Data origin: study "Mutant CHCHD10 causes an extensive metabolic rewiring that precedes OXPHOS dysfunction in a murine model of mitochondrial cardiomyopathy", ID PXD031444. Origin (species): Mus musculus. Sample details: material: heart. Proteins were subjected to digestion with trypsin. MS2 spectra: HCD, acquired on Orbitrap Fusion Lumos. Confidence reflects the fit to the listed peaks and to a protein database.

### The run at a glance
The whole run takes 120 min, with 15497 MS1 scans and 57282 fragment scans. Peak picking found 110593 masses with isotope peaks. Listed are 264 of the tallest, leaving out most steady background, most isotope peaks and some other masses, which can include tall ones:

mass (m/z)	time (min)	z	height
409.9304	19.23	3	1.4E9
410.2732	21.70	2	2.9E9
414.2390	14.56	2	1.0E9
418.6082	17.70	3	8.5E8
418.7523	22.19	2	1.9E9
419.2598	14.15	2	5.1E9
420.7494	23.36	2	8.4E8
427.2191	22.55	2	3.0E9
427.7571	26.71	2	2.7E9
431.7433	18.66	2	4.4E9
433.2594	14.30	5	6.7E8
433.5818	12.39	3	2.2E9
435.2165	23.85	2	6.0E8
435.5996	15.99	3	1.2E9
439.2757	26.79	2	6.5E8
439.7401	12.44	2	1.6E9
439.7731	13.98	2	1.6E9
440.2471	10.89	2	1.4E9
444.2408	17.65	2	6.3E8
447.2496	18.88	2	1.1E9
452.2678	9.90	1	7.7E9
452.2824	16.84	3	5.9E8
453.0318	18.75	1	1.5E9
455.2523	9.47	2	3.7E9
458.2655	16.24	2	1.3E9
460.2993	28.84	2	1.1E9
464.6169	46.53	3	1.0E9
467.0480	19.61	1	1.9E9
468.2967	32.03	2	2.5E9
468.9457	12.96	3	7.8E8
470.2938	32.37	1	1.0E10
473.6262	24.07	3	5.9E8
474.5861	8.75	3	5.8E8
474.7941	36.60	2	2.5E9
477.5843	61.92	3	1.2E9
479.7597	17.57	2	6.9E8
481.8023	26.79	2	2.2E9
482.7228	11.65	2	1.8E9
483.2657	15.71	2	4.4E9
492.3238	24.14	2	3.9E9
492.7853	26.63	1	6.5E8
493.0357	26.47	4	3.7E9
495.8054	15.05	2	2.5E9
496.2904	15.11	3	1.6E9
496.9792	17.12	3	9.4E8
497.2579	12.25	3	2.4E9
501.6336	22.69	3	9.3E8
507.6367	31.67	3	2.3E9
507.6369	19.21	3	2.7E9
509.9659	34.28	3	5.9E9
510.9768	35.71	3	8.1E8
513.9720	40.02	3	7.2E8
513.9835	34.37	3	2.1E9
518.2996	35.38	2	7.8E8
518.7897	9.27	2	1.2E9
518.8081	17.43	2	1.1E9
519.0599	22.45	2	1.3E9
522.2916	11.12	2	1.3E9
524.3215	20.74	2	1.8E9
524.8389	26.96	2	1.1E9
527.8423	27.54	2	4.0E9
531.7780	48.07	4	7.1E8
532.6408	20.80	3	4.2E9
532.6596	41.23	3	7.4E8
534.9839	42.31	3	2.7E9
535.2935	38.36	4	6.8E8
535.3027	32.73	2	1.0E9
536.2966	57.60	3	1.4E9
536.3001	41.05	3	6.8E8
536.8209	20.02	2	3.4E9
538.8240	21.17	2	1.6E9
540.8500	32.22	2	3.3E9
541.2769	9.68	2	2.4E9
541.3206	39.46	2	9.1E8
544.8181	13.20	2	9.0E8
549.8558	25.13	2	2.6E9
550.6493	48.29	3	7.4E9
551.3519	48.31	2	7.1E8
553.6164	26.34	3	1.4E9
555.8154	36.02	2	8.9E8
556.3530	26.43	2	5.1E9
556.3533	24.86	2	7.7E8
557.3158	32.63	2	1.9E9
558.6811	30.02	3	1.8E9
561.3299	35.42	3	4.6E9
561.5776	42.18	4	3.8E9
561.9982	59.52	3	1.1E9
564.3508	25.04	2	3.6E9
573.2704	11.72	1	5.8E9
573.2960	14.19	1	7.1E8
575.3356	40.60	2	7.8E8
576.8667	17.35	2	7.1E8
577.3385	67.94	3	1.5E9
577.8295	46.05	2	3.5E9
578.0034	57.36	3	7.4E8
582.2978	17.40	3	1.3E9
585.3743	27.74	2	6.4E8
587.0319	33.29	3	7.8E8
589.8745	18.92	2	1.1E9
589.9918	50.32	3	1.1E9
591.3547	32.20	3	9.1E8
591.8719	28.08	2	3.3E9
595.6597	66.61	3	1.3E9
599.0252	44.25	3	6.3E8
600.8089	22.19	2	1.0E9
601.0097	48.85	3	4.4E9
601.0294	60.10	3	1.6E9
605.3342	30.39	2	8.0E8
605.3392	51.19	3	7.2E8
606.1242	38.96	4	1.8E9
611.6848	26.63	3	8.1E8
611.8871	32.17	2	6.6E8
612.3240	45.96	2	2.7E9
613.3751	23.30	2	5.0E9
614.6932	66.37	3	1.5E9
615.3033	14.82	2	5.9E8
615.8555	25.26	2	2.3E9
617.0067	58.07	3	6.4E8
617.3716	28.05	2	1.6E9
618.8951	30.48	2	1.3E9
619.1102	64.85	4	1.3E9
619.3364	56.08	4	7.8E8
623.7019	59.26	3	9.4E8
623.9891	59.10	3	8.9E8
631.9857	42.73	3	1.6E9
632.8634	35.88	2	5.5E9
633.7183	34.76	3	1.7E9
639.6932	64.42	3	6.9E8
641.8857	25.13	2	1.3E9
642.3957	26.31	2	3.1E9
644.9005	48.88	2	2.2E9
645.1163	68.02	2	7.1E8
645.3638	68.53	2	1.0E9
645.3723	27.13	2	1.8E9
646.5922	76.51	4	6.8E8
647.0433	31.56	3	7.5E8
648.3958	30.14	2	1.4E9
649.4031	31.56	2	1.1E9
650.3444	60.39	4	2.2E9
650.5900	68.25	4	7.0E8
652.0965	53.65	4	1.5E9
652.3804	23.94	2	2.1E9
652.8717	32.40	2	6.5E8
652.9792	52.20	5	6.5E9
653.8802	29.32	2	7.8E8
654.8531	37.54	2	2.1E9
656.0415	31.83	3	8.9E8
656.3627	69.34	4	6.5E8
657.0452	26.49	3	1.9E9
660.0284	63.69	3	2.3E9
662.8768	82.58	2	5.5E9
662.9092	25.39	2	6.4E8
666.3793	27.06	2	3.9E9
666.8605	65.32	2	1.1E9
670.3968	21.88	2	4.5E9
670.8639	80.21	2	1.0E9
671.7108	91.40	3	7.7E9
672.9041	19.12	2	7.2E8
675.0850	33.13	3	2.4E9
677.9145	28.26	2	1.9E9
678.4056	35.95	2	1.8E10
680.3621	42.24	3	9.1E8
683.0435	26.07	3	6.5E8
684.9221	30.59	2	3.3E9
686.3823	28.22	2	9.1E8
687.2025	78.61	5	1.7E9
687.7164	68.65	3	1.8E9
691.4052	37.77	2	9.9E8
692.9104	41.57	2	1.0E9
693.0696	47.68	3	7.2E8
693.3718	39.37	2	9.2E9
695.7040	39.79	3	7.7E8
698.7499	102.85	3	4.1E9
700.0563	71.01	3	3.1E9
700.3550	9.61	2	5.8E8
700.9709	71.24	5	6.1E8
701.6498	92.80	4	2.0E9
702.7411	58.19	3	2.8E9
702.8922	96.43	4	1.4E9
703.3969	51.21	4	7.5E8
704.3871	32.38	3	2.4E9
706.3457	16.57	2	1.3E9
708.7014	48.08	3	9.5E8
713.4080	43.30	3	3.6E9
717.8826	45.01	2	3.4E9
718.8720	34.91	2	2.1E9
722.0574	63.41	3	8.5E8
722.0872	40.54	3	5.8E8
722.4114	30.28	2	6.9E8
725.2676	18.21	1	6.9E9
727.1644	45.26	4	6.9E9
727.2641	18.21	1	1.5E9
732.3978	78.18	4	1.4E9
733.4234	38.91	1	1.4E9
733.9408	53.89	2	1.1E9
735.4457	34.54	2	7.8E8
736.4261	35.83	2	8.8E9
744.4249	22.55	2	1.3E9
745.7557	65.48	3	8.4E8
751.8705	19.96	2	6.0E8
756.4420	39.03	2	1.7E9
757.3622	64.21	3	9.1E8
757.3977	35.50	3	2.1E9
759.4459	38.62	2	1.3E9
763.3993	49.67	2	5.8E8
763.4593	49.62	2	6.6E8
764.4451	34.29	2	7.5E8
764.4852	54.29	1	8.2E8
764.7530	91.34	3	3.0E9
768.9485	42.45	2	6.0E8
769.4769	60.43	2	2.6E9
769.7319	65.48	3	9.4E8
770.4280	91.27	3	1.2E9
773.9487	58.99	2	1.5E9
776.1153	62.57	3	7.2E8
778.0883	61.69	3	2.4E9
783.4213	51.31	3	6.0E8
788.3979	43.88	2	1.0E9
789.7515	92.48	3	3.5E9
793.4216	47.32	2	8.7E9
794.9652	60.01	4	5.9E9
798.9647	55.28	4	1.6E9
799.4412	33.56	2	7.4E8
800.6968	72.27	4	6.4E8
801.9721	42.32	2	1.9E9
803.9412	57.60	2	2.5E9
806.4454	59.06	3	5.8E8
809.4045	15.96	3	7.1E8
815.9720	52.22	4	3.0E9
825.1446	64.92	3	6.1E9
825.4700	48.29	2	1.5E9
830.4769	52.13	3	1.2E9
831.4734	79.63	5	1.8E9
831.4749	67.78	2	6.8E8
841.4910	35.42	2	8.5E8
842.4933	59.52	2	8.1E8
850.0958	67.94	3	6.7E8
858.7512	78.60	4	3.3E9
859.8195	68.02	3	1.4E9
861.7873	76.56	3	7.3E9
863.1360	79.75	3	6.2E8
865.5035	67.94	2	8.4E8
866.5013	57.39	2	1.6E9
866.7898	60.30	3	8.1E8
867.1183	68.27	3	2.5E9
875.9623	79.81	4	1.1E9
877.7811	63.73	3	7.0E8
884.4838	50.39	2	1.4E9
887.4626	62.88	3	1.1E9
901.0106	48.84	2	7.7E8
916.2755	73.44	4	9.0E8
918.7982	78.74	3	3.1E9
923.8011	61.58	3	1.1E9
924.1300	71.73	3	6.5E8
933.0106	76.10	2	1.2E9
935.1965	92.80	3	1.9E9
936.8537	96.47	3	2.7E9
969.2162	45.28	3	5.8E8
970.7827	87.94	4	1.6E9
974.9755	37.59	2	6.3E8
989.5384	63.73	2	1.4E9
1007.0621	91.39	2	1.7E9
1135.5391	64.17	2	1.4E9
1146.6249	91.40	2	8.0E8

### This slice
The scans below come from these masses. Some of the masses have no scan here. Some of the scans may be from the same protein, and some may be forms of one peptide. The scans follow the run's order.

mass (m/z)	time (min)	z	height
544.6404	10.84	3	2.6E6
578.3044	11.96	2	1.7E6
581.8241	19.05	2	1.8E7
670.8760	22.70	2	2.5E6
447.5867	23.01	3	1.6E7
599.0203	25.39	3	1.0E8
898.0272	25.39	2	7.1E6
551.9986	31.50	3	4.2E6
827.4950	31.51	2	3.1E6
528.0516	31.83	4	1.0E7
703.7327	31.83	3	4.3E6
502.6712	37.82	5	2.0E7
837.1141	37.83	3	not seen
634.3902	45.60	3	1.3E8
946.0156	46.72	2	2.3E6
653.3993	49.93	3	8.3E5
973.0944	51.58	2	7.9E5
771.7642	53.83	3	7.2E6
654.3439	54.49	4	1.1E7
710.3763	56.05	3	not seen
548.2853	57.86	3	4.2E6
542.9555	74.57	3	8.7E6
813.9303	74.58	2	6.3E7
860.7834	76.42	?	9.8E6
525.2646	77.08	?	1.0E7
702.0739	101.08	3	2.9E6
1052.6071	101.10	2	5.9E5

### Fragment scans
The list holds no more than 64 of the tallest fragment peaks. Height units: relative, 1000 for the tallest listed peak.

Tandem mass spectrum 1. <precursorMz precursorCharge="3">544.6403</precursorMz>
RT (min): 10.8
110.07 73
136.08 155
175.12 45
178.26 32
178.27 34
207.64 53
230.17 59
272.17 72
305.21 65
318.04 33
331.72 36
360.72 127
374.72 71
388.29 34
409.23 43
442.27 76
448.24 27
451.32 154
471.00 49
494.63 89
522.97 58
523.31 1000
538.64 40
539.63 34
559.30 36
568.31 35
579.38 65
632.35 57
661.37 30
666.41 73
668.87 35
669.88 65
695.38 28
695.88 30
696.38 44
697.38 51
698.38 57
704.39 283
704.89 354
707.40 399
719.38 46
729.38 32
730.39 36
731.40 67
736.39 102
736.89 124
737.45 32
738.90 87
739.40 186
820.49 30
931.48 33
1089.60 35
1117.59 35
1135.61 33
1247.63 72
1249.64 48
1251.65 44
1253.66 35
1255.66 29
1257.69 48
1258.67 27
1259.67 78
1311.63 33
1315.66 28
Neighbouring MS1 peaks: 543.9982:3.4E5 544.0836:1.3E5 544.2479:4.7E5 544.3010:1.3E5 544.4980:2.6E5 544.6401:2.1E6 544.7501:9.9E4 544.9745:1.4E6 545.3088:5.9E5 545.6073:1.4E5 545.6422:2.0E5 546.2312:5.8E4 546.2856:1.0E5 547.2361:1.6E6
Top candidate: (+304.21)-RASEM(+15.99)ASQK(+304.21) [very likely, 90%]
From: Nebulette (Nebl, B7ZCI2)
Annotated peaks: 305.21 -> tag ion | 360.72 -> y4-NH3^2+ | 374.72 -> b4^2+ | 448.24 -> b5^2+ | 451.32 -> y1 | 523.31 -> precursor-CH4SO^3+ | 538.64 -> precursor-H2O^3+ | 579.38 -> y2 | 666.41 -> y3 | 731.40 -> b4-NH3 | 737.45 -> y4 | 820.49 -> y5-CH4SO | 1117.59 -> b8-CH4SO

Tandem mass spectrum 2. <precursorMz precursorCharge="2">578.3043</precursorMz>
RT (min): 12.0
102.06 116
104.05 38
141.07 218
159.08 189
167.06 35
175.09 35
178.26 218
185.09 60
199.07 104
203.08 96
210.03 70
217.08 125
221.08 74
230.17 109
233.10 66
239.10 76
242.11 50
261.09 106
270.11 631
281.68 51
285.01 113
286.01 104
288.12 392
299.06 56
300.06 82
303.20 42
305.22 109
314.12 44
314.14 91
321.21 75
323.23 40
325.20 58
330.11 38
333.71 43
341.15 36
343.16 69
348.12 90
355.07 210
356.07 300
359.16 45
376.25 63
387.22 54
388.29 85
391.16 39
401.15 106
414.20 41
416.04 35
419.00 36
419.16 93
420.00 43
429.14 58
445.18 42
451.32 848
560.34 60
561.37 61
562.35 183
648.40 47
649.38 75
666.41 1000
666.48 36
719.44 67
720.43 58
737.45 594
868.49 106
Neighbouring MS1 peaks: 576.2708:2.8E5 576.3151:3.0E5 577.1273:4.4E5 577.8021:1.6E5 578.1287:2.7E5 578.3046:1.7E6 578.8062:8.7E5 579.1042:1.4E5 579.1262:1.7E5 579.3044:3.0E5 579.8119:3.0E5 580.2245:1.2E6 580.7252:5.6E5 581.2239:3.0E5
Relative to scan 1, this peptide measures about 476.31 Da lighter. Recurring here: scan 1's y1, y3 and y4.
Top candidate: ASEMASQK(+304.21) [near certain, 99%]
From: Nebulette (Nebl, B7ZCI2)
Annotated peaks: 102.06 -> imm. E | 104.05 -> imm. M | 141.07 -> b2-H2O | 159.08 -> b2 | 175.09 -> internal MA-CO | 199.07 -> internal SE-H2O | 203.08 -> internal MA | 217.08 -> internal SE | 233.10 -> internal EM-CO | 261.09 -> internal EM | 270.11 -> b3-H2O | 288.12 -> b3 | 305.22 -> tag ion | 330.11 -> internal SEM-H2O | 348.12 -> internal SEM | 391.16 -> a4 | 401.15 -> b4-H2O | 419.16 -> b4 | 451.32 -> y1 | 561.37 -> y2-H2O | 562.35 -> y2-NH3 | 648.40 -> y3-H2O | 649.38 -> y3-NH3 | 666.41 -> y3 | 719.44 -> y4-H2O | 720.43 -> y4-NH3 | 737.45 -> y4 | 868.49 -> y5

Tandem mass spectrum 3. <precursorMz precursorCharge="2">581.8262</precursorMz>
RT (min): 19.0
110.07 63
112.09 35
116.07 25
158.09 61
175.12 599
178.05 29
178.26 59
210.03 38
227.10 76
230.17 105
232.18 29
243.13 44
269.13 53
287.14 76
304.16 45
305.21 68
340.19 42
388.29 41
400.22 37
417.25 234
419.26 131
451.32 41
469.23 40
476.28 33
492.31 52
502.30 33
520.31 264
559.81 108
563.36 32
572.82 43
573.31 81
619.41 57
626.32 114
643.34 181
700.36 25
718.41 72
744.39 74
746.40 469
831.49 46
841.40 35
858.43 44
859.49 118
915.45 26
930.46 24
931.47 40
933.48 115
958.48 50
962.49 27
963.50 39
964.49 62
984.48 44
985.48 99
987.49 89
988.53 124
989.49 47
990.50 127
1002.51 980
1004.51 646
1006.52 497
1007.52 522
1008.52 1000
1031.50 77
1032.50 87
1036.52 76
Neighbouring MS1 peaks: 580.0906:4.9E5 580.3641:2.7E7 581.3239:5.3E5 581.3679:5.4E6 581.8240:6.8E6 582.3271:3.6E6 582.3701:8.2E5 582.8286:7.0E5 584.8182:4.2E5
Top candidate: (+304.21)-NTPEIER [near certain, 98%]
From: Nebulette (Nebl, B7ZCI2)
Annotated peaks: 112.09 -> imm. R-NH3 | 158.09 -> y1-NH3 | 175.12 -> y1 | 287.14 -> y2-NH3 | 304.16 -> y2 | 305.21 -> tag ion | 340.19 -> internal PEI | 400.22 -> y3-NH3 | 417.25 -> y3 | 419.26 -> b1 | 469.23 -> internal PEIE | 492.31 -> a2 | 502.30 -> b2-H2O | 520.31 -> b2 | 572.82 -> precursor-H2O^2+ | 573.31 -> precursor-NH3^2+ | 626.32 -> y5-NH3 | 643.34 -> y5 | 718.41 -> a4 | 744.39 -> y6 | 746.40 -> b4 | 831.49 -> a5 | 859.49 -> b5 | 988.53 -> b6

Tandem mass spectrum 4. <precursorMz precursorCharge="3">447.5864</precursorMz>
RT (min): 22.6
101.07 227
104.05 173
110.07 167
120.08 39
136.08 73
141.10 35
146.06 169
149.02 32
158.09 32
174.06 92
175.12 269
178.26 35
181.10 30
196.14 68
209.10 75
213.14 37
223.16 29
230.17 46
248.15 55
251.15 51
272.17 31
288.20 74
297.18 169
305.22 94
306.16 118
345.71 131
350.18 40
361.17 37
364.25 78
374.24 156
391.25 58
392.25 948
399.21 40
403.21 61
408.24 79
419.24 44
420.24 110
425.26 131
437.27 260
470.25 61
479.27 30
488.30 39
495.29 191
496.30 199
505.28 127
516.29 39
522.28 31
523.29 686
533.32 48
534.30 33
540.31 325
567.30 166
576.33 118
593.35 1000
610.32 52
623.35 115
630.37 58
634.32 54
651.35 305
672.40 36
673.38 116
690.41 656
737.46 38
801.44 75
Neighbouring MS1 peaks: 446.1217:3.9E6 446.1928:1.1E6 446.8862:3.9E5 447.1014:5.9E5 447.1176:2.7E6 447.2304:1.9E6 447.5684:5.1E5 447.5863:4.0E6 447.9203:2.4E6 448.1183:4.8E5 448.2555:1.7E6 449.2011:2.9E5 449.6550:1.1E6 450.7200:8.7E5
Top candidate: (+304.21)-SMQPPAHLR [near certain, 99%]
From: Nebulette (Nebl, B7ZCI2)
Annotated peaks: 101.07 -> imm. Q | 104.05 -> imm. M | 110.07 -> imm. H | 158.09 -> y1-NH3 | 175.12 -> y1 | 209.10 -> internal AH | 213.14 -> y3^2+ | 223.16 -> internal HL-CO | 251.15 -> internal HL | 288.20 -> y2 | 297.18 -> y5^2+ | 305.22 -> tag ion | 306.16 -> internal PAH | 345.71 -> y6^2+ | 364.25 -> a1 | 392.25 -> b1 | 403.21 -> internal PPAH | 408.24 -> y3-NH3 | 425.26 -> y3 | 479.27 -> y4-NH3 | 495.29 -> a2 | 496.30 -> y4 | 505.28 -> b2-H2O | 516.29 -> internal PPAHL | 523.29 -> b2 | 576.33 -> y5-NH3 | 593.35 -> y5 | 623.35 -> a3 | 634.32 -> b3-NH3 | 651.35 -> b3 | 673.38 -> y6-NH3 | 690.41 -> y6 | 801.44 -> y7-NH3

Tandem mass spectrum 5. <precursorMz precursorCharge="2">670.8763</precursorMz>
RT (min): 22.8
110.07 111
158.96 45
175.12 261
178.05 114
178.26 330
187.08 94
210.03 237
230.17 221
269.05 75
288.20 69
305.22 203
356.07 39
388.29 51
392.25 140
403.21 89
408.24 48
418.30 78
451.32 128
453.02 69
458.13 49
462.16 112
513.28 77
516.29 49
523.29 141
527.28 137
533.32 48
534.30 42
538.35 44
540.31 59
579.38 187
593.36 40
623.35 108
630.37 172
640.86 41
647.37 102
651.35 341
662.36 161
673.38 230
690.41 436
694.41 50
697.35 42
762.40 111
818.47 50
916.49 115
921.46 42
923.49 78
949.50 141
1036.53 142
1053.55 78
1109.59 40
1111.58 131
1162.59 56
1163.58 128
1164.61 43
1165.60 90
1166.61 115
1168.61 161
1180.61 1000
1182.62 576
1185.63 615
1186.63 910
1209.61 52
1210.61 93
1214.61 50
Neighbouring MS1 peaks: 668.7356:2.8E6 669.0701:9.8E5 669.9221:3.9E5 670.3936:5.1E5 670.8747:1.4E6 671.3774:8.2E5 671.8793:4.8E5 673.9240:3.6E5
The same neutral mass as scan 4, in a different charge state and at about the same time. Recurring here: that scan's b1, b2, b3, y1, y2, y5 and y6.
Top candidate: (+304.21)-SMQPPAHLR [near certain, 99%]
From: Nebulette (Nebl, B7ZCI2)
Annotated peaks: 110.07 -> imm. H | 175.12 -> y1 | 288.20 -> y2 | 305.22 -> tag ion | 392.25 -> b1 | 403.21 -> internal PPAH | 408.24 -> y3-NH3 | 516.29 -> internal PPAHL | 523.29 -> b2 | 527.28 -> b7^2+ | 593.36 -> y5 | 623.35 -> a3 | 651.35 -> b3 | 662.36 -> precursor-NH3^2+ | 673.38 -> y6-NH3 | 690.41 -> y6 | 818.47 -> y7 | 916.49 -> b6 | 949.50 -> y8 | 1036.53 -> b7-NH3 | 1053.55 -> b7

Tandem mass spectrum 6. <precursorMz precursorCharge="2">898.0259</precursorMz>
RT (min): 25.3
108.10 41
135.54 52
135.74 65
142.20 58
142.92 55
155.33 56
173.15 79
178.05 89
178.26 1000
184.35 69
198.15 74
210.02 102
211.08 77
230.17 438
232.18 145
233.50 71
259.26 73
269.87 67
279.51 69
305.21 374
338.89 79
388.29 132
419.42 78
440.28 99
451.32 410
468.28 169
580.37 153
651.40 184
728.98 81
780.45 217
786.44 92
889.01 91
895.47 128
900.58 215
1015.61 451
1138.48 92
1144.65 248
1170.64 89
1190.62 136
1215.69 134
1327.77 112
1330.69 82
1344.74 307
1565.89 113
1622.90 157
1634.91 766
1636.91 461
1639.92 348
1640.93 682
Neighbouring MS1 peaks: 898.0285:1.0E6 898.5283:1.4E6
Top candidate: (+304.21)-YK(+304.21)DEAEK(+304.21) [near certain, 99%]
From: Nebulette (Nebl, B7ZCI2)
Annotated peaks: 305.21 -> tag ion | 440.28 -> a1 | 451.32 -> y1 | 468.28 -> b1 | 580.37 -> y2 | 651.40 -> y3 | 780.45 -> y4 | 895.47 -> y5 | 900.58 -> b2 | 1015.61 -> b3 | 1144.65 -> b4 | 1215.69 -> b5 | 1327.77 -> y6 | 1344.74 -> b6

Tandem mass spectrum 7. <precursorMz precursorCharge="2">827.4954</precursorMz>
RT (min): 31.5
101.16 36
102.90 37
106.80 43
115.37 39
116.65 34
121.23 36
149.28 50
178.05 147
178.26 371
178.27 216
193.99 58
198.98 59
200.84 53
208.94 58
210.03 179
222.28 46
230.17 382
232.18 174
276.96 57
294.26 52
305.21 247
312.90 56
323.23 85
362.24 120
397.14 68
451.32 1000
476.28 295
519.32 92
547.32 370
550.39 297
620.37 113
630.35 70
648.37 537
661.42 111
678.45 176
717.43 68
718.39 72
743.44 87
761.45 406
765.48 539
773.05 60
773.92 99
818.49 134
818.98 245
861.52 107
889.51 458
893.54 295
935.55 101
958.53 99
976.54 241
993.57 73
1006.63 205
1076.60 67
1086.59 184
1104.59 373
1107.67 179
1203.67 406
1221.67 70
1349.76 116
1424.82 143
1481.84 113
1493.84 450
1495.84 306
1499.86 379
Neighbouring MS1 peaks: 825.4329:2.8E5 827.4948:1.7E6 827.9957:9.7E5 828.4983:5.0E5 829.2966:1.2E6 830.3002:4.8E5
Top candidate: (+304.21)-GNATLQSQVK(+304.21) [near certain, 99%]
From: Nebulette (Nebl, B7ZCI2)
Annotated peaks: 305.21 -> tag ion | 362.24 -> b1 | 451.32 -> y1 | 476.28 -> b2 | 519.32 -> a3 | 547.32 -> b3 | 550.39 -> y2 | 620.37 -> a4 | 630.35 -> b4-H2O | 648.37 -> b4 | 661.42 -> y3-NH3 | 678.45 -> y3 | 743.44 -> b5-H2O | 761.45 -> b5 | 765.48 -> y4 | 818.49 -> precursor-H2O^2+ | 818.98 -> precursor-NH3^2+ | 861.52 -> a6 | 889.51 -> b6 | 893.54 -> y5 | 958.53 -> b7-H2O | 976.54 -> b7 | 1006.63 -> y6 | 1076.60 -> a8 | 1086.59 -> b8-H2O | 1104.59 -> b8 | 1107.67 -> y7 | 1203.67 -> b9

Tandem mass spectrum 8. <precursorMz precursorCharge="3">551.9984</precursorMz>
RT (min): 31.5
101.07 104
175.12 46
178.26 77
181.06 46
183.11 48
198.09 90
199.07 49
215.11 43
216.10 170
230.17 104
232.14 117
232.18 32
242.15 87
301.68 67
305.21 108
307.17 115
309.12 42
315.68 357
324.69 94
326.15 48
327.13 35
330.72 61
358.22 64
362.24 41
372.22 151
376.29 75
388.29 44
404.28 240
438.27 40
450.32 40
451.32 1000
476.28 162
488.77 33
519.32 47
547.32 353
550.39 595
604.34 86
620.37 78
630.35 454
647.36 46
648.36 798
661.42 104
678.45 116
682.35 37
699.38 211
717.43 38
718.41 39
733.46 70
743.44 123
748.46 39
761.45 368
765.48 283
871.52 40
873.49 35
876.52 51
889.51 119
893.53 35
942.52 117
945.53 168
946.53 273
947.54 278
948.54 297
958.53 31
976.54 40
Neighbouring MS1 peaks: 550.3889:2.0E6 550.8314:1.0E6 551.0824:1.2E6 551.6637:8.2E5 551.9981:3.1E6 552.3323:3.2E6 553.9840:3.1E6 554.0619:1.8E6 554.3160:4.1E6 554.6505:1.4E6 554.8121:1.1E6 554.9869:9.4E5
The same neutral mass as scan 7, at another charge and at about the same time. The peaks in common include that scan's b5, b6, b7, y1, y2, y3, y4 and y5.
Top candidate: (+304.21)-GNATLQSQVK(+304.21) [near certain, 99%]
From: Nebulette (Nebl, B7ZCI2)
Annotated peaks: 101.07 -> imm. Q | 198.09 -> internal QS-H2O | 216.10 -> internal QS | 242.15 -> internal LQ | 305.21 -> tag ion | 362.24 -> b1 | 438.27 -> y5-H2O^2+ | 451.32 -> y1 | 476.28 -> b2 | 519.32 -> a3 | 547.32 -> b3 | 550.39 -> y2 | 620.37 -> a4 | 630.35 -> b4-H2O | 648.36 -> b4 | 661.42 -> y3-NH3 | 678.45 -> y3 | 733.46 -> a5 | 743.44 -> b5-H2O | 748.46 -> y4-NH3 | 761.45 -> b5 | 765.48 -> y4 | 876.52 -> y5-NH3 | 889.51 -> b6 | 893.53 -> y5 | 948.54 -> a7 | 958.53 -> b7-H2O | 976.54 -> b7

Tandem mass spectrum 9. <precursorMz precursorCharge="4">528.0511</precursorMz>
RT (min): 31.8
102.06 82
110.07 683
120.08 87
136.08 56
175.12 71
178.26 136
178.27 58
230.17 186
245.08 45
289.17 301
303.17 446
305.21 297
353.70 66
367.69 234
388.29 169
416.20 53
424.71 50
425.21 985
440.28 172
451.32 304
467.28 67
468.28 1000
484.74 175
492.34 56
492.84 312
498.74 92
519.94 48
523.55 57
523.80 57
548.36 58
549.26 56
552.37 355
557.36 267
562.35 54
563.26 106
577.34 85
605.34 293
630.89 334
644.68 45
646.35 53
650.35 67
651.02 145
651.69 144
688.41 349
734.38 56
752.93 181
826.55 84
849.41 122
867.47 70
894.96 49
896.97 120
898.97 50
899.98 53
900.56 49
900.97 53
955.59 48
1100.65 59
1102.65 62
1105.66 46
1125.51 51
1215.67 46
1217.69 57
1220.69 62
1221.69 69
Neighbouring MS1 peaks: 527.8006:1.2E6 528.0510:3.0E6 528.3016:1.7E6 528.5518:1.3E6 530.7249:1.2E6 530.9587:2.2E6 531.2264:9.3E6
Top candidate: (+304.21)-YHEDFEK(+304.21)TK(+304.21) [near certain, 99%]
From: Nebulette (Nebl, B7ZCI2)
Annotated peaks: 102.06 -> imm. E | 110.07 -> imm. H | 120.08 -> imm. F | 136.08 -> imm. Y | 245.08 -> internal ED | 303.17 -> b2^2+ | 305.21 -> tag ion | 367.69 -> b3^2+ | 416.20 -> b4-H2O^2+ | 425.21 -> b4^2+ | 440.28 -> a1 | 451.32 -> y1 | 468.28 -> b1 | 492.84 -> y3^2+ | 498.74 -> b5^2+ | 519.94 -> b7^3+ | 523.55 -> precursor-H2O^4+ | 523.80 -> precursor-NH3^4+ | 548.36 -> y4-H2O^2+ | 552.37 -> y2 | 557.36 -> y4^2+ | 562.35 -> internal EK(+304.21) | 563.26 -> b6^2+ | 577.34 -> a2 | 605.34 -> b2 | 630.89 -> y5^2+ | 688.41 -> y6^2+ | 734.38 -> b3 | 752.93 -> y7^2+ | 849.41 -> b4 | 1125.51 -> b6

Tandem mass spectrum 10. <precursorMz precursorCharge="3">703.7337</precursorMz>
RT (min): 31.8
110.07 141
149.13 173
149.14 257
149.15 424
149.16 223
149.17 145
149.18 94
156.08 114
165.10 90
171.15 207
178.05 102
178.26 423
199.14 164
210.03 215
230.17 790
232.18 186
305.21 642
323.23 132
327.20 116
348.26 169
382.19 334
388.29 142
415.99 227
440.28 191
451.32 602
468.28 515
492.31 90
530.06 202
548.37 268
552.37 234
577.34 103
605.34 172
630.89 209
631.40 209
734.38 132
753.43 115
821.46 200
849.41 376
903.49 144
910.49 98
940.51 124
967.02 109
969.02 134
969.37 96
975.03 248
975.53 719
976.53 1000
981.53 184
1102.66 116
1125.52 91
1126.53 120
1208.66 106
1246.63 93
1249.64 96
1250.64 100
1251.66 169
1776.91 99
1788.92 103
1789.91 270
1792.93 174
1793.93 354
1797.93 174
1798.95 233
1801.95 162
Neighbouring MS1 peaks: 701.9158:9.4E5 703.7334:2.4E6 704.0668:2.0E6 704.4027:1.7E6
The same neutral mass as scan 9, at another charge and at about the same time. The peaks in common include scan 9's b1, b2, b3, b4, b6, y1, y2 and y5^2+.
Top candidate: (+304.21)-YHEDFEK(+304.21)TK(+304.21) [near certain, 99%]
From: Nebulette (Nebl, B7ZCI2)
Annotated peaks: 110.07 -> imm. H | 305.21 -> tag ion | 440.28 -> a1 | 451.32 -> y1 | 468.28 -> b1 | 552.37 -> y2 | 577.34 -> a2 | 605.34 -> b2 | 630.89 -> y5^2+ | 631.40 -> y5^2+ iso1 | 734.38 -> b3 | 821.46 -> y8^2+ | 849.41 -> b4 | 1125.52 -> b6 | 1126.53 -> b6 iso1

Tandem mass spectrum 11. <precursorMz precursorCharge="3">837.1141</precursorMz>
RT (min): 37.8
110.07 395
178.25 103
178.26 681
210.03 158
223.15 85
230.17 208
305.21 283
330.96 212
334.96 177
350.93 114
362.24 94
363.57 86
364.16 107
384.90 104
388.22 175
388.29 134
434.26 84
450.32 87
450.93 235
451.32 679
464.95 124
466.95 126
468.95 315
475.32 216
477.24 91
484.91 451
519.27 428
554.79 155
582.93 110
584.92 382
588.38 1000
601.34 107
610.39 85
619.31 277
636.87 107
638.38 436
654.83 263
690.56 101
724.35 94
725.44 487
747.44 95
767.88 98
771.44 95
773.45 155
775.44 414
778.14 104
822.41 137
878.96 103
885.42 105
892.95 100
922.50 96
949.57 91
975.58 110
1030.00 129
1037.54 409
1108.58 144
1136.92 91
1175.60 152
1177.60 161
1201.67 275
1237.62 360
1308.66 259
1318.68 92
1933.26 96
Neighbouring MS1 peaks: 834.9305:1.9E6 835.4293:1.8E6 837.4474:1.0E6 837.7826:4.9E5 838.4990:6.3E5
Top candidate: (+304.21)-GLYHFDAEAPEHLHHK(+304.21) [near certain, 99%]
From: Nebulette (Nebl, B7ZCI2)
Annotated peaks: 110.07 -> imm. H | 305.21 -> tag ion | 362.24 -> b1 | 364.16 -> internal PEH | 388.22 -> b4^2+ | 451.32 -> y1 | 475.32 -> b2 | 477.24 -> internal PEHL | 519.27 -> b6^2+ | 554.79 -> b7^2+ | 588.38 -> y2 | 601.34 -> y7^2+ | 610.39 -> a3 | 619.31 -> b8^2+ | 636.87 -> y8^2+ | 638.38 -> b3 | 654.83 -> b9^2+ | 725.44 -> y3 | 747.44 -> a4 | 767.88 -> b11^2+ | 775.44 -> b4 | 892.95 -> b13^2+ | 975.58 -> y5 | 1030.00 -> b15^2+ | 1037.54 -> b6 | 1108.58 -> b7 | 1201.67 -> y7 | 1237.62 -> b8 | 1308.66 -> b9

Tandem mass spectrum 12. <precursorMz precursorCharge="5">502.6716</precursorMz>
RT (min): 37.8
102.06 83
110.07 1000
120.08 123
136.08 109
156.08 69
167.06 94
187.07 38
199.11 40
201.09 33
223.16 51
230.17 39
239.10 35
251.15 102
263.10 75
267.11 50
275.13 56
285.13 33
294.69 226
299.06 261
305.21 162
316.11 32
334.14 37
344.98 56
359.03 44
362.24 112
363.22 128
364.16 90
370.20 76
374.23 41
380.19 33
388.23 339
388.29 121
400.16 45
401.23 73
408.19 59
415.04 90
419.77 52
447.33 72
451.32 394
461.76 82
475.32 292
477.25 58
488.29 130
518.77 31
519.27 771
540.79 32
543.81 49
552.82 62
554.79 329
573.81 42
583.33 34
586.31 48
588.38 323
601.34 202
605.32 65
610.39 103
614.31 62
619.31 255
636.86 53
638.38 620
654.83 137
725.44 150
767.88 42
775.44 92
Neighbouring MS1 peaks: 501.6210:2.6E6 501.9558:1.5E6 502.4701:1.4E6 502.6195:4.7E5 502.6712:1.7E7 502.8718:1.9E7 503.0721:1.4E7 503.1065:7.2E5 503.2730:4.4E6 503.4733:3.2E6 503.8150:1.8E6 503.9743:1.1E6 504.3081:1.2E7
The same neutral mass as scan 11, at another charge and at about the same time. Shared peaks include that scan's b8^2+, b9^2+, b11^2+, y1, y2, y3, y7^2+ and y8^2+.
Top candidate: (+304.21)-GLYHFDAEAPEHLHHK(+304.21) [near certain, 99%]
From: Nebulette (Nebl, B7ZCI2)
Annotated peaks: 102.06 -> imm. E | 110.07 -> imm. H | 120.08 -> imm. F | 136.08 -> imm. Y | 187.07 -> internal DA | 201.09 -> internal AE | 223.16 -> internal HL-CO | 251.15 -> internal HL | 263.10 -> internal FD | 267.11 -> internal EH | 275.13 -> internal HH | 285.13 -> internal HF | 294.69 -> y2^2+ | 305.21 -> tag ion | 316.11 -> internal DAE | 334.14 -> internal FDA | 362.24 -> b1 | 363.22 -> y3^2+ | 364.16 -> internal PEH | 380.19 -> internal EHL | 388.23 -> b4^2+ | 400.16 -> internal HFD | 401.23 -> y7^3+ | 419.77 -> y4^2+ | 447.33 -> a2 | 451.32 -> y1 | 461.76 -> b5^2+ | 475.32 -> b2 | 477.25 -> internal PEHL | 488.29 -> y5^2+ | 519.27 -> b6^2+ | 543.81 -> y6-H2O^2+ | 552.82 -> y6^2+ | 554.79 -> b7^2+ | 588.38 -> y2 | 601.34 -> y7^2+ | 610.39 -> a3 | 614.31 -> internal PEHLH | 619.31 -> b8^2+ | 636.86 -> y8^2+ | 638.38 -> b3 | 654.83 -> b9^2+ | 725.44 -> y3 | 767.88 -> b11^2+ | 775.44 -> b4

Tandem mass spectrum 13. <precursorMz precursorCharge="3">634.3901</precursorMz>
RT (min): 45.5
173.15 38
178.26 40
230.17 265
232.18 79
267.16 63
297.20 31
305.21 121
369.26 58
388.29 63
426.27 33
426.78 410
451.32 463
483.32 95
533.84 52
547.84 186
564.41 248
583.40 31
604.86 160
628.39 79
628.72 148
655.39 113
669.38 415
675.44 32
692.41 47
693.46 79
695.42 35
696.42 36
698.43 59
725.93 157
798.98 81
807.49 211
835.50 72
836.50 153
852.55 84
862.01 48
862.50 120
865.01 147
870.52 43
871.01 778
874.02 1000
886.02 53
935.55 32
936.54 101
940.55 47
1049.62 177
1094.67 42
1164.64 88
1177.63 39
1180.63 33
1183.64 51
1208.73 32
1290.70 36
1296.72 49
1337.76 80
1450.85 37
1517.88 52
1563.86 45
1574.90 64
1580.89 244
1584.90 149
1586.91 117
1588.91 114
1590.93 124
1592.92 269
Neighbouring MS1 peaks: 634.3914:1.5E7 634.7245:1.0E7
Top candidate: (+304.21)-K(+304.21)DLENEIK(+304.21) [near certain, 99%]
From: Nebulette (Nebl, B7ZCI2)
Annotated peaks: 305.21 -> tag ion | 369.26 -> b1^2+ | 426.78 -> b2^2+ | 451.32 -> y1 | 483.32 -> b3^2+ | 547.84 -> b4^2+ | 564.41 -> y2 | 604.86 -> b5^2+ | 628.39 -> precursor-H2O^3+ | 628.72 -> precursor-NH3^3+ | 669.38 -> b6^2+ | 675.44 -> y3-H2O | 725.93 -> b7^2+ | 807.49 -> y4 | 852.55 -> b2 | 936.54 -> y5 | 1049.62 -> y6 | 1094.67 -> b4 | 1164.64 -> y7 | 1208.73 -> b5 | 1337.76 -> b6 | 1450.85 -> b7

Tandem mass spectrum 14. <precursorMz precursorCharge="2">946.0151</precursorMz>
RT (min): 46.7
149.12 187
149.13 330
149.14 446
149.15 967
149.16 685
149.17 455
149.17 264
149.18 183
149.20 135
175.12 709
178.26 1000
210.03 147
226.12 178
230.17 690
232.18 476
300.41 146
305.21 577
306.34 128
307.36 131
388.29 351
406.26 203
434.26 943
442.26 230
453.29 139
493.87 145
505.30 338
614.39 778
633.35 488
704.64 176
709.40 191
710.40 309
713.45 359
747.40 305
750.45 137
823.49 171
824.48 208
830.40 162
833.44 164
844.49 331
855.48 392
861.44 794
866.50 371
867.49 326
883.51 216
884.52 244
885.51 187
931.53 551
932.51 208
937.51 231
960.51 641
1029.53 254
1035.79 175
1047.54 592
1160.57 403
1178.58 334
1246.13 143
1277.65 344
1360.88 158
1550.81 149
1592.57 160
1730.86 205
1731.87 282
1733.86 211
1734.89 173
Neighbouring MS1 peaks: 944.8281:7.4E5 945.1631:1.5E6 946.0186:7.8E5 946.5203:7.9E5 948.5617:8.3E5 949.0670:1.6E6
Top candidate: (+304.21)-EAQNNVSMVK(+304.21)Y [near certain, 99%]
From: Nebulette (Nebl, B7ZCI2)
Annotated peaks: 305.21 -> tag ion | 406.26 -> a1 | 434.26 -> b1 | 505.30 -> b2 | 614.39 -> y2 | 633.35 -> b3 | 713.45 -> y3 | 747.40 -> b4 | 750.45 -> internal SMVK(+304.21) | 833.44 -> a5 | 844.49 -> y4 | 855.48 -> b10^2+ | 861.44 -> b5 | 931.53 -> y5 | 932.51 -> a6 | 937.51 -> precursor-NH3^2+ | 960.51 -> b6 | 1029.53 -> b7-H2O | 1047.54 -> b7 | 1160.57 -> b8-H2O | 1178.58 -> b8 | 1277.65 -> b9

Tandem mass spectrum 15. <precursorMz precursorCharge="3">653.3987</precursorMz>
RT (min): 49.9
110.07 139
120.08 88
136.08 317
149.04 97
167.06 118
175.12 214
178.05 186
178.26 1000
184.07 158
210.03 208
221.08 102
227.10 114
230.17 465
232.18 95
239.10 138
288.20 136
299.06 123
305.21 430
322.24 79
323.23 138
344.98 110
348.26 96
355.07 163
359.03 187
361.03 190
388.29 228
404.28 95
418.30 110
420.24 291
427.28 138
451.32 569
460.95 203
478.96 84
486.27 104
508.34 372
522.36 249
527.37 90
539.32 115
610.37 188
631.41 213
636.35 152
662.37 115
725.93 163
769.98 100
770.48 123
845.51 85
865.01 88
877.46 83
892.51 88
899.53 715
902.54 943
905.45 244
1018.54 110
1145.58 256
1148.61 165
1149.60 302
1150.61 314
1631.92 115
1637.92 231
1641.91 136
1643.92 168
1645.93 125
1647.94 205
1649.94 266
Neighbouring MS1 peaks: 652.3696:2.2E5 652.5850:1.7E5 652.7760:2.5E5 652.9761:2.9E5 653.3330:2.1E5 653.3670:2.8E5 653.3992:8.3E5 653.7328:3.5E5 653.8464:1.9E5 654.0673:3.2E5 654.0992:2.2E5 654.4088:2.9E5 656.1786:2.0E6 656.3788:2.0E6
Top candidate: (+304.21)-DLENEIK(+304.21)GK(+304.21) [near certain, 99%]
From: Nebulette (Nebl, B7ZCI2)
Annotated peaks: 305.21 -> tag ion | 420.24 -> b1 | 451.32 -> y1 | 508.34 -> y2 | 527.37 -> y4^2+ | 662.37 -> b3 | 725.93 -> b7^2+ | 769.98 -> y8^2+ | 770.48 -> y8^2+ iso1 | 877.46 -> a5 | 905.45 -> b5 | 1018.54 -> b6

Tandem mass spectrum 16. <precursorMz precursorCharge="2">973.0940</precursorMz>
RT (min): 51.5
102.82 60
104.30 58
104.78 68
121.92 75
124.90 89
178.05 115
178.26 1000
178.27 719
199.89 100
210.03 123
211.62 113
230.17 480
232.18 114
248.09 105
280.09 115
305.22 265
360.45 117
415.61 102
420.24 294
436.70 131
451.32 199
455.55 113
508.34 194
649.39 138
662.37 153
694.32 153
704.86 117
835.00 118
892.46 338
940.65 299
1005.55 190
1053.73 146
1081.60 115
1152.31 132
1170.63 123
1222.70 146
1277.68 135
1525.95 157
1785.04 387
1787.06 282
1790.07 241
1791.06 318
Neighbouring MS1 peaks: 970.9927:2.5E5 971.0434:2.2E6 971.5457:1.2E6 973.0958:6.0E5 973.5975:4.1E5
Top candidate: (+304.21)-DLETEIK(+304.21)GK(+304.21) [near certain, 99%]
From: Nebulette (Nebl, B7ZCI2)
Annotated peaks: 305.22 -> tag ion | 420.24 -> b1 | 451.32 -> y1 | 508.34 -> y2 | 662.37 -> b3 | 892.46 -> b5 | 940.65 -> y3 | 1005.55 -> b6 | 1053.73 -> y4 | 1525.95 -> y8

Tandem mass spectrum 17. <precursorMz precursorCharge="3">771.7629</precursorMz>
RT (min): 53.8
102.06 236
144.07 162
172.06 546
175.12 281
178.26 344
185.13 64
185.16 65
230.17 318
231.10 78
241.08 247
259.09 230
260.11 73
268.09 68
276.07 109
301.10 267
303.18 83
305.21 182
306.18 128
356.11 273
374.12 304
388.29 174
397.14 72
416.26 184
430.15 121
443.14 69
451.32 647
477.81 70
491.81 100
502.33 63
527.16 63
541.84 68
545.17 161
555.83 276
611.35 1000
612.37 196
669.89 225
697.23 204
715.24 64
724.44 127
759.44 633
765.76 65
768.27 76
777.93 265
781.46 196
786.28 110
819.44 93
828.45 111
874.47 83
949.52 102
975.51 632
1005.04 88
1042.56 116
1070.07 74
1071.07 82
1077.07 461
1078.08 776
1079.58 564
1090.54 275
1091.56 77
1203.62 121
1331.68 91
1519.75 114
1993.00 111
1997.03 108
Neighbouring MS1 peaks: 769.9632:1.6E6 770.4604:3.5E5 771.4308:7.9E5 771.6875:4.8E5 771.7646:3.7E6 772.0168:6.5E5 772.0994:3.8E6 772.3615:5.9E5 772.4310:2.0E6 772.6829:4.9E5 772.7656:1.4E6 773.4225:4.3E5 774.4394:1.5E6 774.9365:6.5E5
Top candidate: (+304.21)-GK(+304.21)GMQIDTDTLEIQR [near certain, 99%]
From: Nebulette (Nebl, B7ZCI2)
Annotated peaks: 102.06 -> imm. E | 175.12 -> y1 | 303.18 -> y2 | 305.21 -> tag ion | 416.26 -> y3 | 491.81 -> b4^2+ | 555.83 -> b5^2+ | 669.89 -> b7^2+ | 759.44 -> y6 | 765.76 -> precursor-H2O^3+ | 777.93 -> b9^2+ | 819.44 -> b10-H2O^2+ | 828.45 -> b10^2+ | 874.47 -> y7 | 949.52 -> b12^2+ | 975.51 -> y8 | 1090.54 -> y9 | 1203.62 -> y10 | 1331.68 -> y11 | 1519.75 -> y13

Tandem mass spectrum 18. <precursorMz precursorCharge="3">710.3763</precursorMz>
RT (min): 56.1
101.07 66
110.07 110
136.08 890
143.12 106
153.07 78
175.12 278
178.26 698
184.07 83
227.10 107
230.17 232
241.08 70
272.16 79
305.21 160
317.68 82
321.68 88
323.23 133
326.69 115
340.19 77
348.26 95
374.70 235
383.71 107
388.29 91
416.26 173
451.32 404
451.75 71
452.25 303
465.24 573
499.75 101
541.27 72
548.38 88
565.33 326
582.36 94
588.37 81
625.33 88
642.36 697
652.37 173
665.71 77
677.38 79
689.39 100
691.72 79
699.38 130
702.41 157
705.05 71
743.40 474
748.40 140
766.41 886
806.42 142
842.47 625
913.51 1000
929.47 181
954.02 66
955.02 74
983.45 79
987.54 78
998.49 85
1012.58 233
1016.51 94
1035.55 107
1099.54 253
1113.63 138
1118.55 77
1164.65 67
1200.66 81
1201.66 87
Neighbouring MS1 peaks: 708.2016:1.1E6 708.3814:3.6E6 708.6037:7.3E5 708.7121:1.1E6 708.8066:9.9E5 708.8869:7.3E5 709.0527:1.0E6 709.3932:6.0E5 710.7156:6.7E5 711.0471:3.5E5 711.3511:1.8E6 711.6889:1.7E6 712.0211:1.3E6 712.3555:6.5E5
Top candidate: (+304.21)-M(+15.99)LSNYSTVAVTPEIQR [very likely, 90%]
From: Nebulette (Nebl, B7ZCI2)
Annotated peaks: 101.07 -> imm. Q | 136.08 -> imm. Y | 175.12 -> y1 | 227.10 -> internal PE | 272.16 -> internal TVA | 305.21 -> tag ion | 321.68 -> y5^2+ | 340.19 -> internal PEI | 416.26 -> y3 | 452.25 -> b1 | 565.33 -> b2 | 588.37 -> b3-CH4SO | 625.33 -> y5-NH3 | 642.36 -> y5 | 652.37 -> b3 | 702.41 -> b4-CH4SO | 743.40 -> y6 | 748.40 -> b4-H2O | 766.41 -> b4 | 842.47 -> y7 | 913.51 -> y8 | 929.47 -> b5 | 998.49 -> b6-H2O | 1012.58 -> y9 | 1016.51 -> b6 | 1099.54 -> b7-H2O | 1113.63 -> y10 | 1200.66 -> y11 | 1201.66 -> y11 iso1

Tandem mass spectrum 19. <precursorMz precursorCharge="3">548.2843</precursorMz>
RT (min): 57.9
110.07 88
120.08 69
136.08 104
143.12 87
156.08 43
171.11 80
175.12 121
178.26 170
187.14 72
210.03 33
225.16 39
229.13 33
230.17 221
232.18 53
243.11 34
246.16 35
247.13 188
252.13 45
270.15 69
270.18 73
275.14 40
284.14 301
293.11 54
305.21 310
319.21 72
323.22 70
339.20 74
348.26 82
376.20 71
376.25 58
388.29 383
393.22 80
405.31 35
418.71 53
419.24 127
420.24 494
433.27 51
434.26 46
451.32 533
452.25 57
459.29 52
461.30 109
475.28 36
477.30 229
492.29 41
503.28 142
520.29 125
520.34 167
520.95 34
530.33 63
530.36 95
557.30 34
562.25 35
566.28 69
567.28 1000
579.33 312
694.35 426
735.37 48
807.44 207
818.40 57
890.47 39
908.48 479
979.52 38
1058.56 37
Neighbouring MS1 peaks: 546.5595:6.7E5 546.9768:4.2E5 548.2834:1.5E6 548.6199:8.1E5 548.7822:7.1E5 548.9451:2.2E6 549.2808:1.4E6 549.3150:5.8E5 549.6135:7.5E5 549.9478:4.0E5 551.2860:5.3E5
Top candidate: (+304.21)-DM(+15.99)PATIDSVFAR [near certain, 99%]
From: Nebulette (Nebl, B7ZCI2)
Annotated peaks: 120.08 -> imm. F | 175.12 -> y1 | 229.13 -> y2-NH3 | 246.16 -> y2 | 252.13 -> internal PAT-H2O | 270.15 -> internal PAT | 305.21 -> tag ion | 376.20 -> y3-NH3 | 393.22 -> y3 | 420.24 -> b1 | 492.29 -> y4 | 503.28 -> b2-CH4SO | 567.28 -> b2 | 579.33 -> y5 | 694.35 -> y6 | 735.37 -> b4 | 807.44 -> y7 | 818.40 -> b5-H2O | 890.47 -> y8-H2O | 908.48 -> y8 | 979.52 -> y9 | 1058.56 -> y10-H2O

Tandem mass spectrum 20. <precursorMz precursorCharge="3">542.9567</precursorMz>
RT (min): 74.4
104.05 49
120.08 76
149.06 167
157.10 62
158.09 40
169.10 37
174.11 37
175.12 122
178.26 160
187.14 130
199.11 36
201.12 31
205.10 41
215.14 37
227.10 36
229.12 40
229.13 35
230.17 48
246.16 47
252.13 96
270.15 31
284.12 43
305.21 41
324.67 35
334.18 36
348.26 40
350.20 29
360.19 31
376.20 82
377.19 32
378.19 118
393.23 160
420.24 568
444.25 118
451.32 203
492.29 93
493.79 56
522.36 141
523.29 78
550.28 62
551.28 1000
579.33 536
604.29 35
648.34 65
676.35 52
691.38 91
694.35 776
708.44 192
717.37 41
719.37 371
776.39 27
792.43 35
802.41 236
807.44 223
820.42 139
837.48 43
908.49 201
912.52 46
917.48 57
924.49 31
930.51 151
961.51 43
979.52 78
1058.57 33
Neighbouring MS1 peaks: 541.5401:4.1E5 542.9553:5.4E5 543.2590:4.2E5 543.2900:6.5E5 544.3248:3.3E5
Relative to scan 19, this peptide measures about 15.98 Da lighter. Shared peaks include scan 19's y2, y3, y4, y5, y6, y7, y8 and y9. Shifted by that mass: that scan's b2 to 551.28, b4 to 719.37.
Top candidate: (+304.21)-DMPATIDSVFAR [near certain, 99%]
From: Nebulette (Nebl, B7ZCI2)
Annotated peaks: 104.05 -> imm. M | 120.08 -> imm. F | 158.09 -> y1-NH3 | 169.10 -> internal PA | 175.12 -> y1 | 187.14 -> internal TI-CO | 201.12 -> internal ID-CO | 215.14 -> internal TI | 229.12 -> internal ID | 229.13 -> y2-NH3 | 246.16 -> y2 | 252.13 -> internal PAT-H2O | 270.15 -> internal PAT | 305.21 -> tag ion | 334.18 -> internal SVF | 376.20 -> y3-NH3 | 393.23 -> y3 | 420.24 -> b1 | 492.29 -> y4 | 523.29 -> a2 | 551.28 -> b2 | 579.33 -> y5 | 648.34 -> b3 | 676.35 -> y6-H2O | 691.38 -> a4 | 694.35 -> y6 | 719.37 -> b4 | 792.43 -> a5 | 802.41 -> b5-H2O | 807.44 -> y7 | 820.42 -> b5 | 908.49 -> y8 | 961.51 -> y9-H2O | 979.52 -> y9 | 1058.57 -> y10-H2O

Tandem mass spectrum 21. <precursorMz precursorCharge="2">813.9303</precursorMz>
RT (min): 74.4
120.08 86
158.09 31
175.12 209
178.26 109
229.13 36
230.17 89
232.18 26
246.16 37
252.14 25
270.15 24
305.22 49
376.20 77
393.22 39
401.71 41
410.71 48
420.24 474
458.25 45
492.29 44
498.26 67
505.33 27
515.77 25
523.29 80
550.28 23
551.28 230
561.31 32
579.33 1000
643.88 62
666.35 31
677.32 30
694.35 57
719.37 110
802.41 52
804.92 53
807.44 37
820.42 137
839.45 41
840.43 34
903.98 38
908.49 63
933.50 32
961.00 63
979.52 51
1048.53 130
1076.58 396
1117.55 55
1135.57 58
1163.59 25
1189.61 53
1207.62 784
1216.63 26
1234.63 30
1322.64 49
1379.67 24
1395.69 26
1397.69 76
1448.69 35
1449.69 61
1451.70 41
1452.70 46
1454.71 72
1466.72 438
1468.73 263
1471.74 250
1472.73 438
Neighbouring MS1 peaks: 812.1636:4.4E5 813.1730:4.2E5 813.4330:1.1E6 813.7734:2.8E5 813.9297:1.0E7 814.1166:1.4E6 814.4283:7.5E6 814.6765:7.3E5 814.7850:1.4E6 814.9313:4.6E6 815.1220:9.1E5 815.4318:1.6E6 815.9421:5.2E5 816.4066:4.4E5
Same neutral mass as scan 20, at another charge and at about the same time. Shared peaks include that scan's y2, y3, y4, y5, y6, y7, y8 and y9.
Top candidate: (+304.21)-DMPATIDSVFAR [near certain, 99%]
From: Nebulette (Nebl, B7ZCI2)
Annotated peaks: 120.08 -> imm. F | 158.09 -> y1-NH3 | 175.12 -> y1 | 229.13 -> y2-NH3 | 246.16 -> y2 | 252.14 -> internal PAT-H2O | 270.15 -> internal PAT | 305.22 -> tag ion | 376.20 -> y3-NH3 | 393.22 -> y3 | 420.24 -> b1 | 492.29 -> y4 | 498.26 -> internal PATID | 523.29 -> a2 | 551.28 -> b2 | 561.31 -> y5-H2O | 579.33 -> y5 | 677.32 -> y6-NH3 | 694.35 -> y6 | 719.37 -> b4 | 802.41 -> b5-H2O | 804.92 -> precursor-H2O^2+ | 807.44 -> y7 | 820.42 -> b5 | 908.49 -> y8 | 933.50 -> b6 | 979.52 -> y9 | 1048.53 -> b7 | 1076.58 -> y10 | 1117.55 -> b8-H2O | 1135.57 -> b8 | 1189.61 -> y11-H2O | 1207.62 -> y11 | 1216.63 -> b9-H2O | 1234.63 -> b9

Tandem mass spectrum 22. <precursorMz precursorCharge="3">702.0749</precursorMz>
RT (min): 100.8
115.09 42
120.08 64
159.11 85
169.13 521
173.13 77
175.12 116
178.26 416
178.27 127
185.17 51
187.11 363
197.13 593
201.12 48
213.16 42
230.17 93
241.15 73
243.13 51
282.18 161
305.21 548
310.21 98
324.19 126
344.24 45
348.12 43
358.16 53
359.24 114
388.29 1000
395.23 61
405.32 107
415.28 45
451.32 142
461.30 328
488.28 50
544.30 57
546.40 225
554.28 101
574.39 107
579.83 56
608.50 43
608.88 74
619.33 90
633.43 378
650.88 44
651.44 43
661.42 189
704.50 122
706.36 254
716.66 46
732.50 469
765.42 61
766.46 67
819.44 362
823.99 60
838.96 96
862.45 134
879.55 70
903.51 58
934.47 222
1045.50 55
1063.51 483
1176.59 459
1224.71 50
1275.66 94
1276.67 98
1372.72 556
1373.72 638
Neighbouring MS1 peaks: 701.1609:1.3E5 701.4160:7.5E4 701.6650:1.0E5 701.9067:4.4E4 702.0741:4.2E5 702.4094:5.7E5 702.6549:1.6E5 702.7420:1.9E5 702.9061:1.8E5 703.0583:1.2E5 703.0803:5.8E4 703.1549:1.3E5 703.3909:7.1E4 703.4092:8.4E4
Top candidate: VSLK(+304.21)PVIEDLSMELAR [near certain, 99%]
From: Nebulette (Nebl, B7ZCI2)
Annotated peaks: 159.11 -> a2 | 175.12 -> y1 | 187.11 -> b2 | 282.18 -> b3-H2O | 305.21 -> tag ion | 310.21 -> internal PVI | 348.12 -> internal SME | 358.16 -> internal IED | 359.24 -> y3 | 415.28 -> b5^2+ | 488.28 -> y4 | 554.28 -> internal PVIED | 619.33 -> y5 | 633.43 -> internal SLK(+304.21) | 704.50 -> a4 | 706.36 -> y6 | 732.50 -> b4 | 819.44 -> y7 | 934.47 -> y8 | 1045.50 -> y9-H2O | 1063.51 -> y9 | 1176.59 -> y10 | 1275.66 -> y11 | 1276.67 -> y11 iso1 | 1372.72 -> y12 | 1373.72 -> y12 iso1

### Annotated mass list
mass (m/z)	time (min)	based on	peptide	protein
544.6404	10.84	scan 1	(+304.21)-RASEM(+15.99)ASQK(+304.21)	Nebl
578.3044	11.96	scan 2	ASEMASQK(+304.21)	Nebl
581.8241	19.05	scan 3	(+304.21)-NTPEIER	Nebl
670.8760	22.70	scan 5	(+304.21)-SMQPPAHLR	Nebl
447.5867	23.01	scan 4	(+304.21)-SMQPPAHLR	Nebl
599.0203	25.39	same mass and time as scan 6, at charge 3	(+304.21)-YK(+304.21)DEAEK(+304.21)	Nebl
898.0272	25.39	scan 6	(+304.21)-YK(+304.21)DEAEK(+304.21)	Nebl
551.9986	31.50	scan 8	(+304.21)-GNATLQSQVK(+304.21)	Nebl
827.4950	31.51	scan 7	(+304.21)-GNATLQSQVK(+304.21)	Nebl
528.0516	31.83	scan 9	(+304.21)-YHEDFEK(+304.21)TK(+304.21)	Nebl
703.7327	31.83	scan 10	(+304.21)-YHEDFEK(+304.21)TK(+304.21)	Nebl
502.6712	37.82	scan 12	(+304.21)-GLYHFDAEAPEHLHHK(+304.21)	Nebl
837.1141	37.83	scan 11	(+304.21)-GLYHFDAEAPEHLHHK(+304.21)	Nebl
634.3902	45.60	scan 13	(+304.21)-K(+304.21)DLENEIK(+304.21)	Nebl
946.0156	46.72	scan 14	(+304.21)-EAQNNVSMVK(+304.21)Y	Nebl
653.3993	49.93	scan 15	(+304.21)-DLENEIK(+304.21)GK(+304.21)	Nebl
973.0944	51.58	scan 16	(+304.21)-DLETEIK(+304.21)GK(+304.21)	Nebl
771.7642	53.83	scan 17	(+304.21)-GK(+304.21)GMQIDTDTLEIQR	Nebl
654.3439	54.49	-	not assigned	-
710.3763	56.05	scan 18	(+304.21)-M(+15.99)LSNYSTVAVTPEIQR	Nebl
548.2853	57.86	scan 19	(+304.21)-DM(+15.99)PATIDSVFAR	Nebl
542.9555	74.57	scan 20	(+304.21)-DMPATIDSVFAR	Nebl
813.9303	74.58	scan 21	(+304.21)-DMPATIDSVFAR	Nebl
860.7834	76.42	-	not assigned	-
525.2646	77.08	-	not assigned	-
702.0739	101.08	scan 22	VSLK(+304.21)PVIEDLSMELAR	Nebl
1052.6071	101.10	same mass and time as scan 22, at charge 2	VSLK(+304.21)PVIEDLSMELAR	Nebl

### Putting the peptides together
- Scans 1, 2, 3, 4, 5, 6, 7, 8, 9, 10, 11, 12, 13, 14, 15, 16, 17, 18, 19, 20, 21 and 22: 16 peptides of Nebulette (Nebl, B7ZCI2). These scans cover residues 28-43, 104-115, 313-338, 414-423, 459-473, 489-497, 513-521, 560-582, 607-613, 775-793 and 949-957 of its 1014 residues.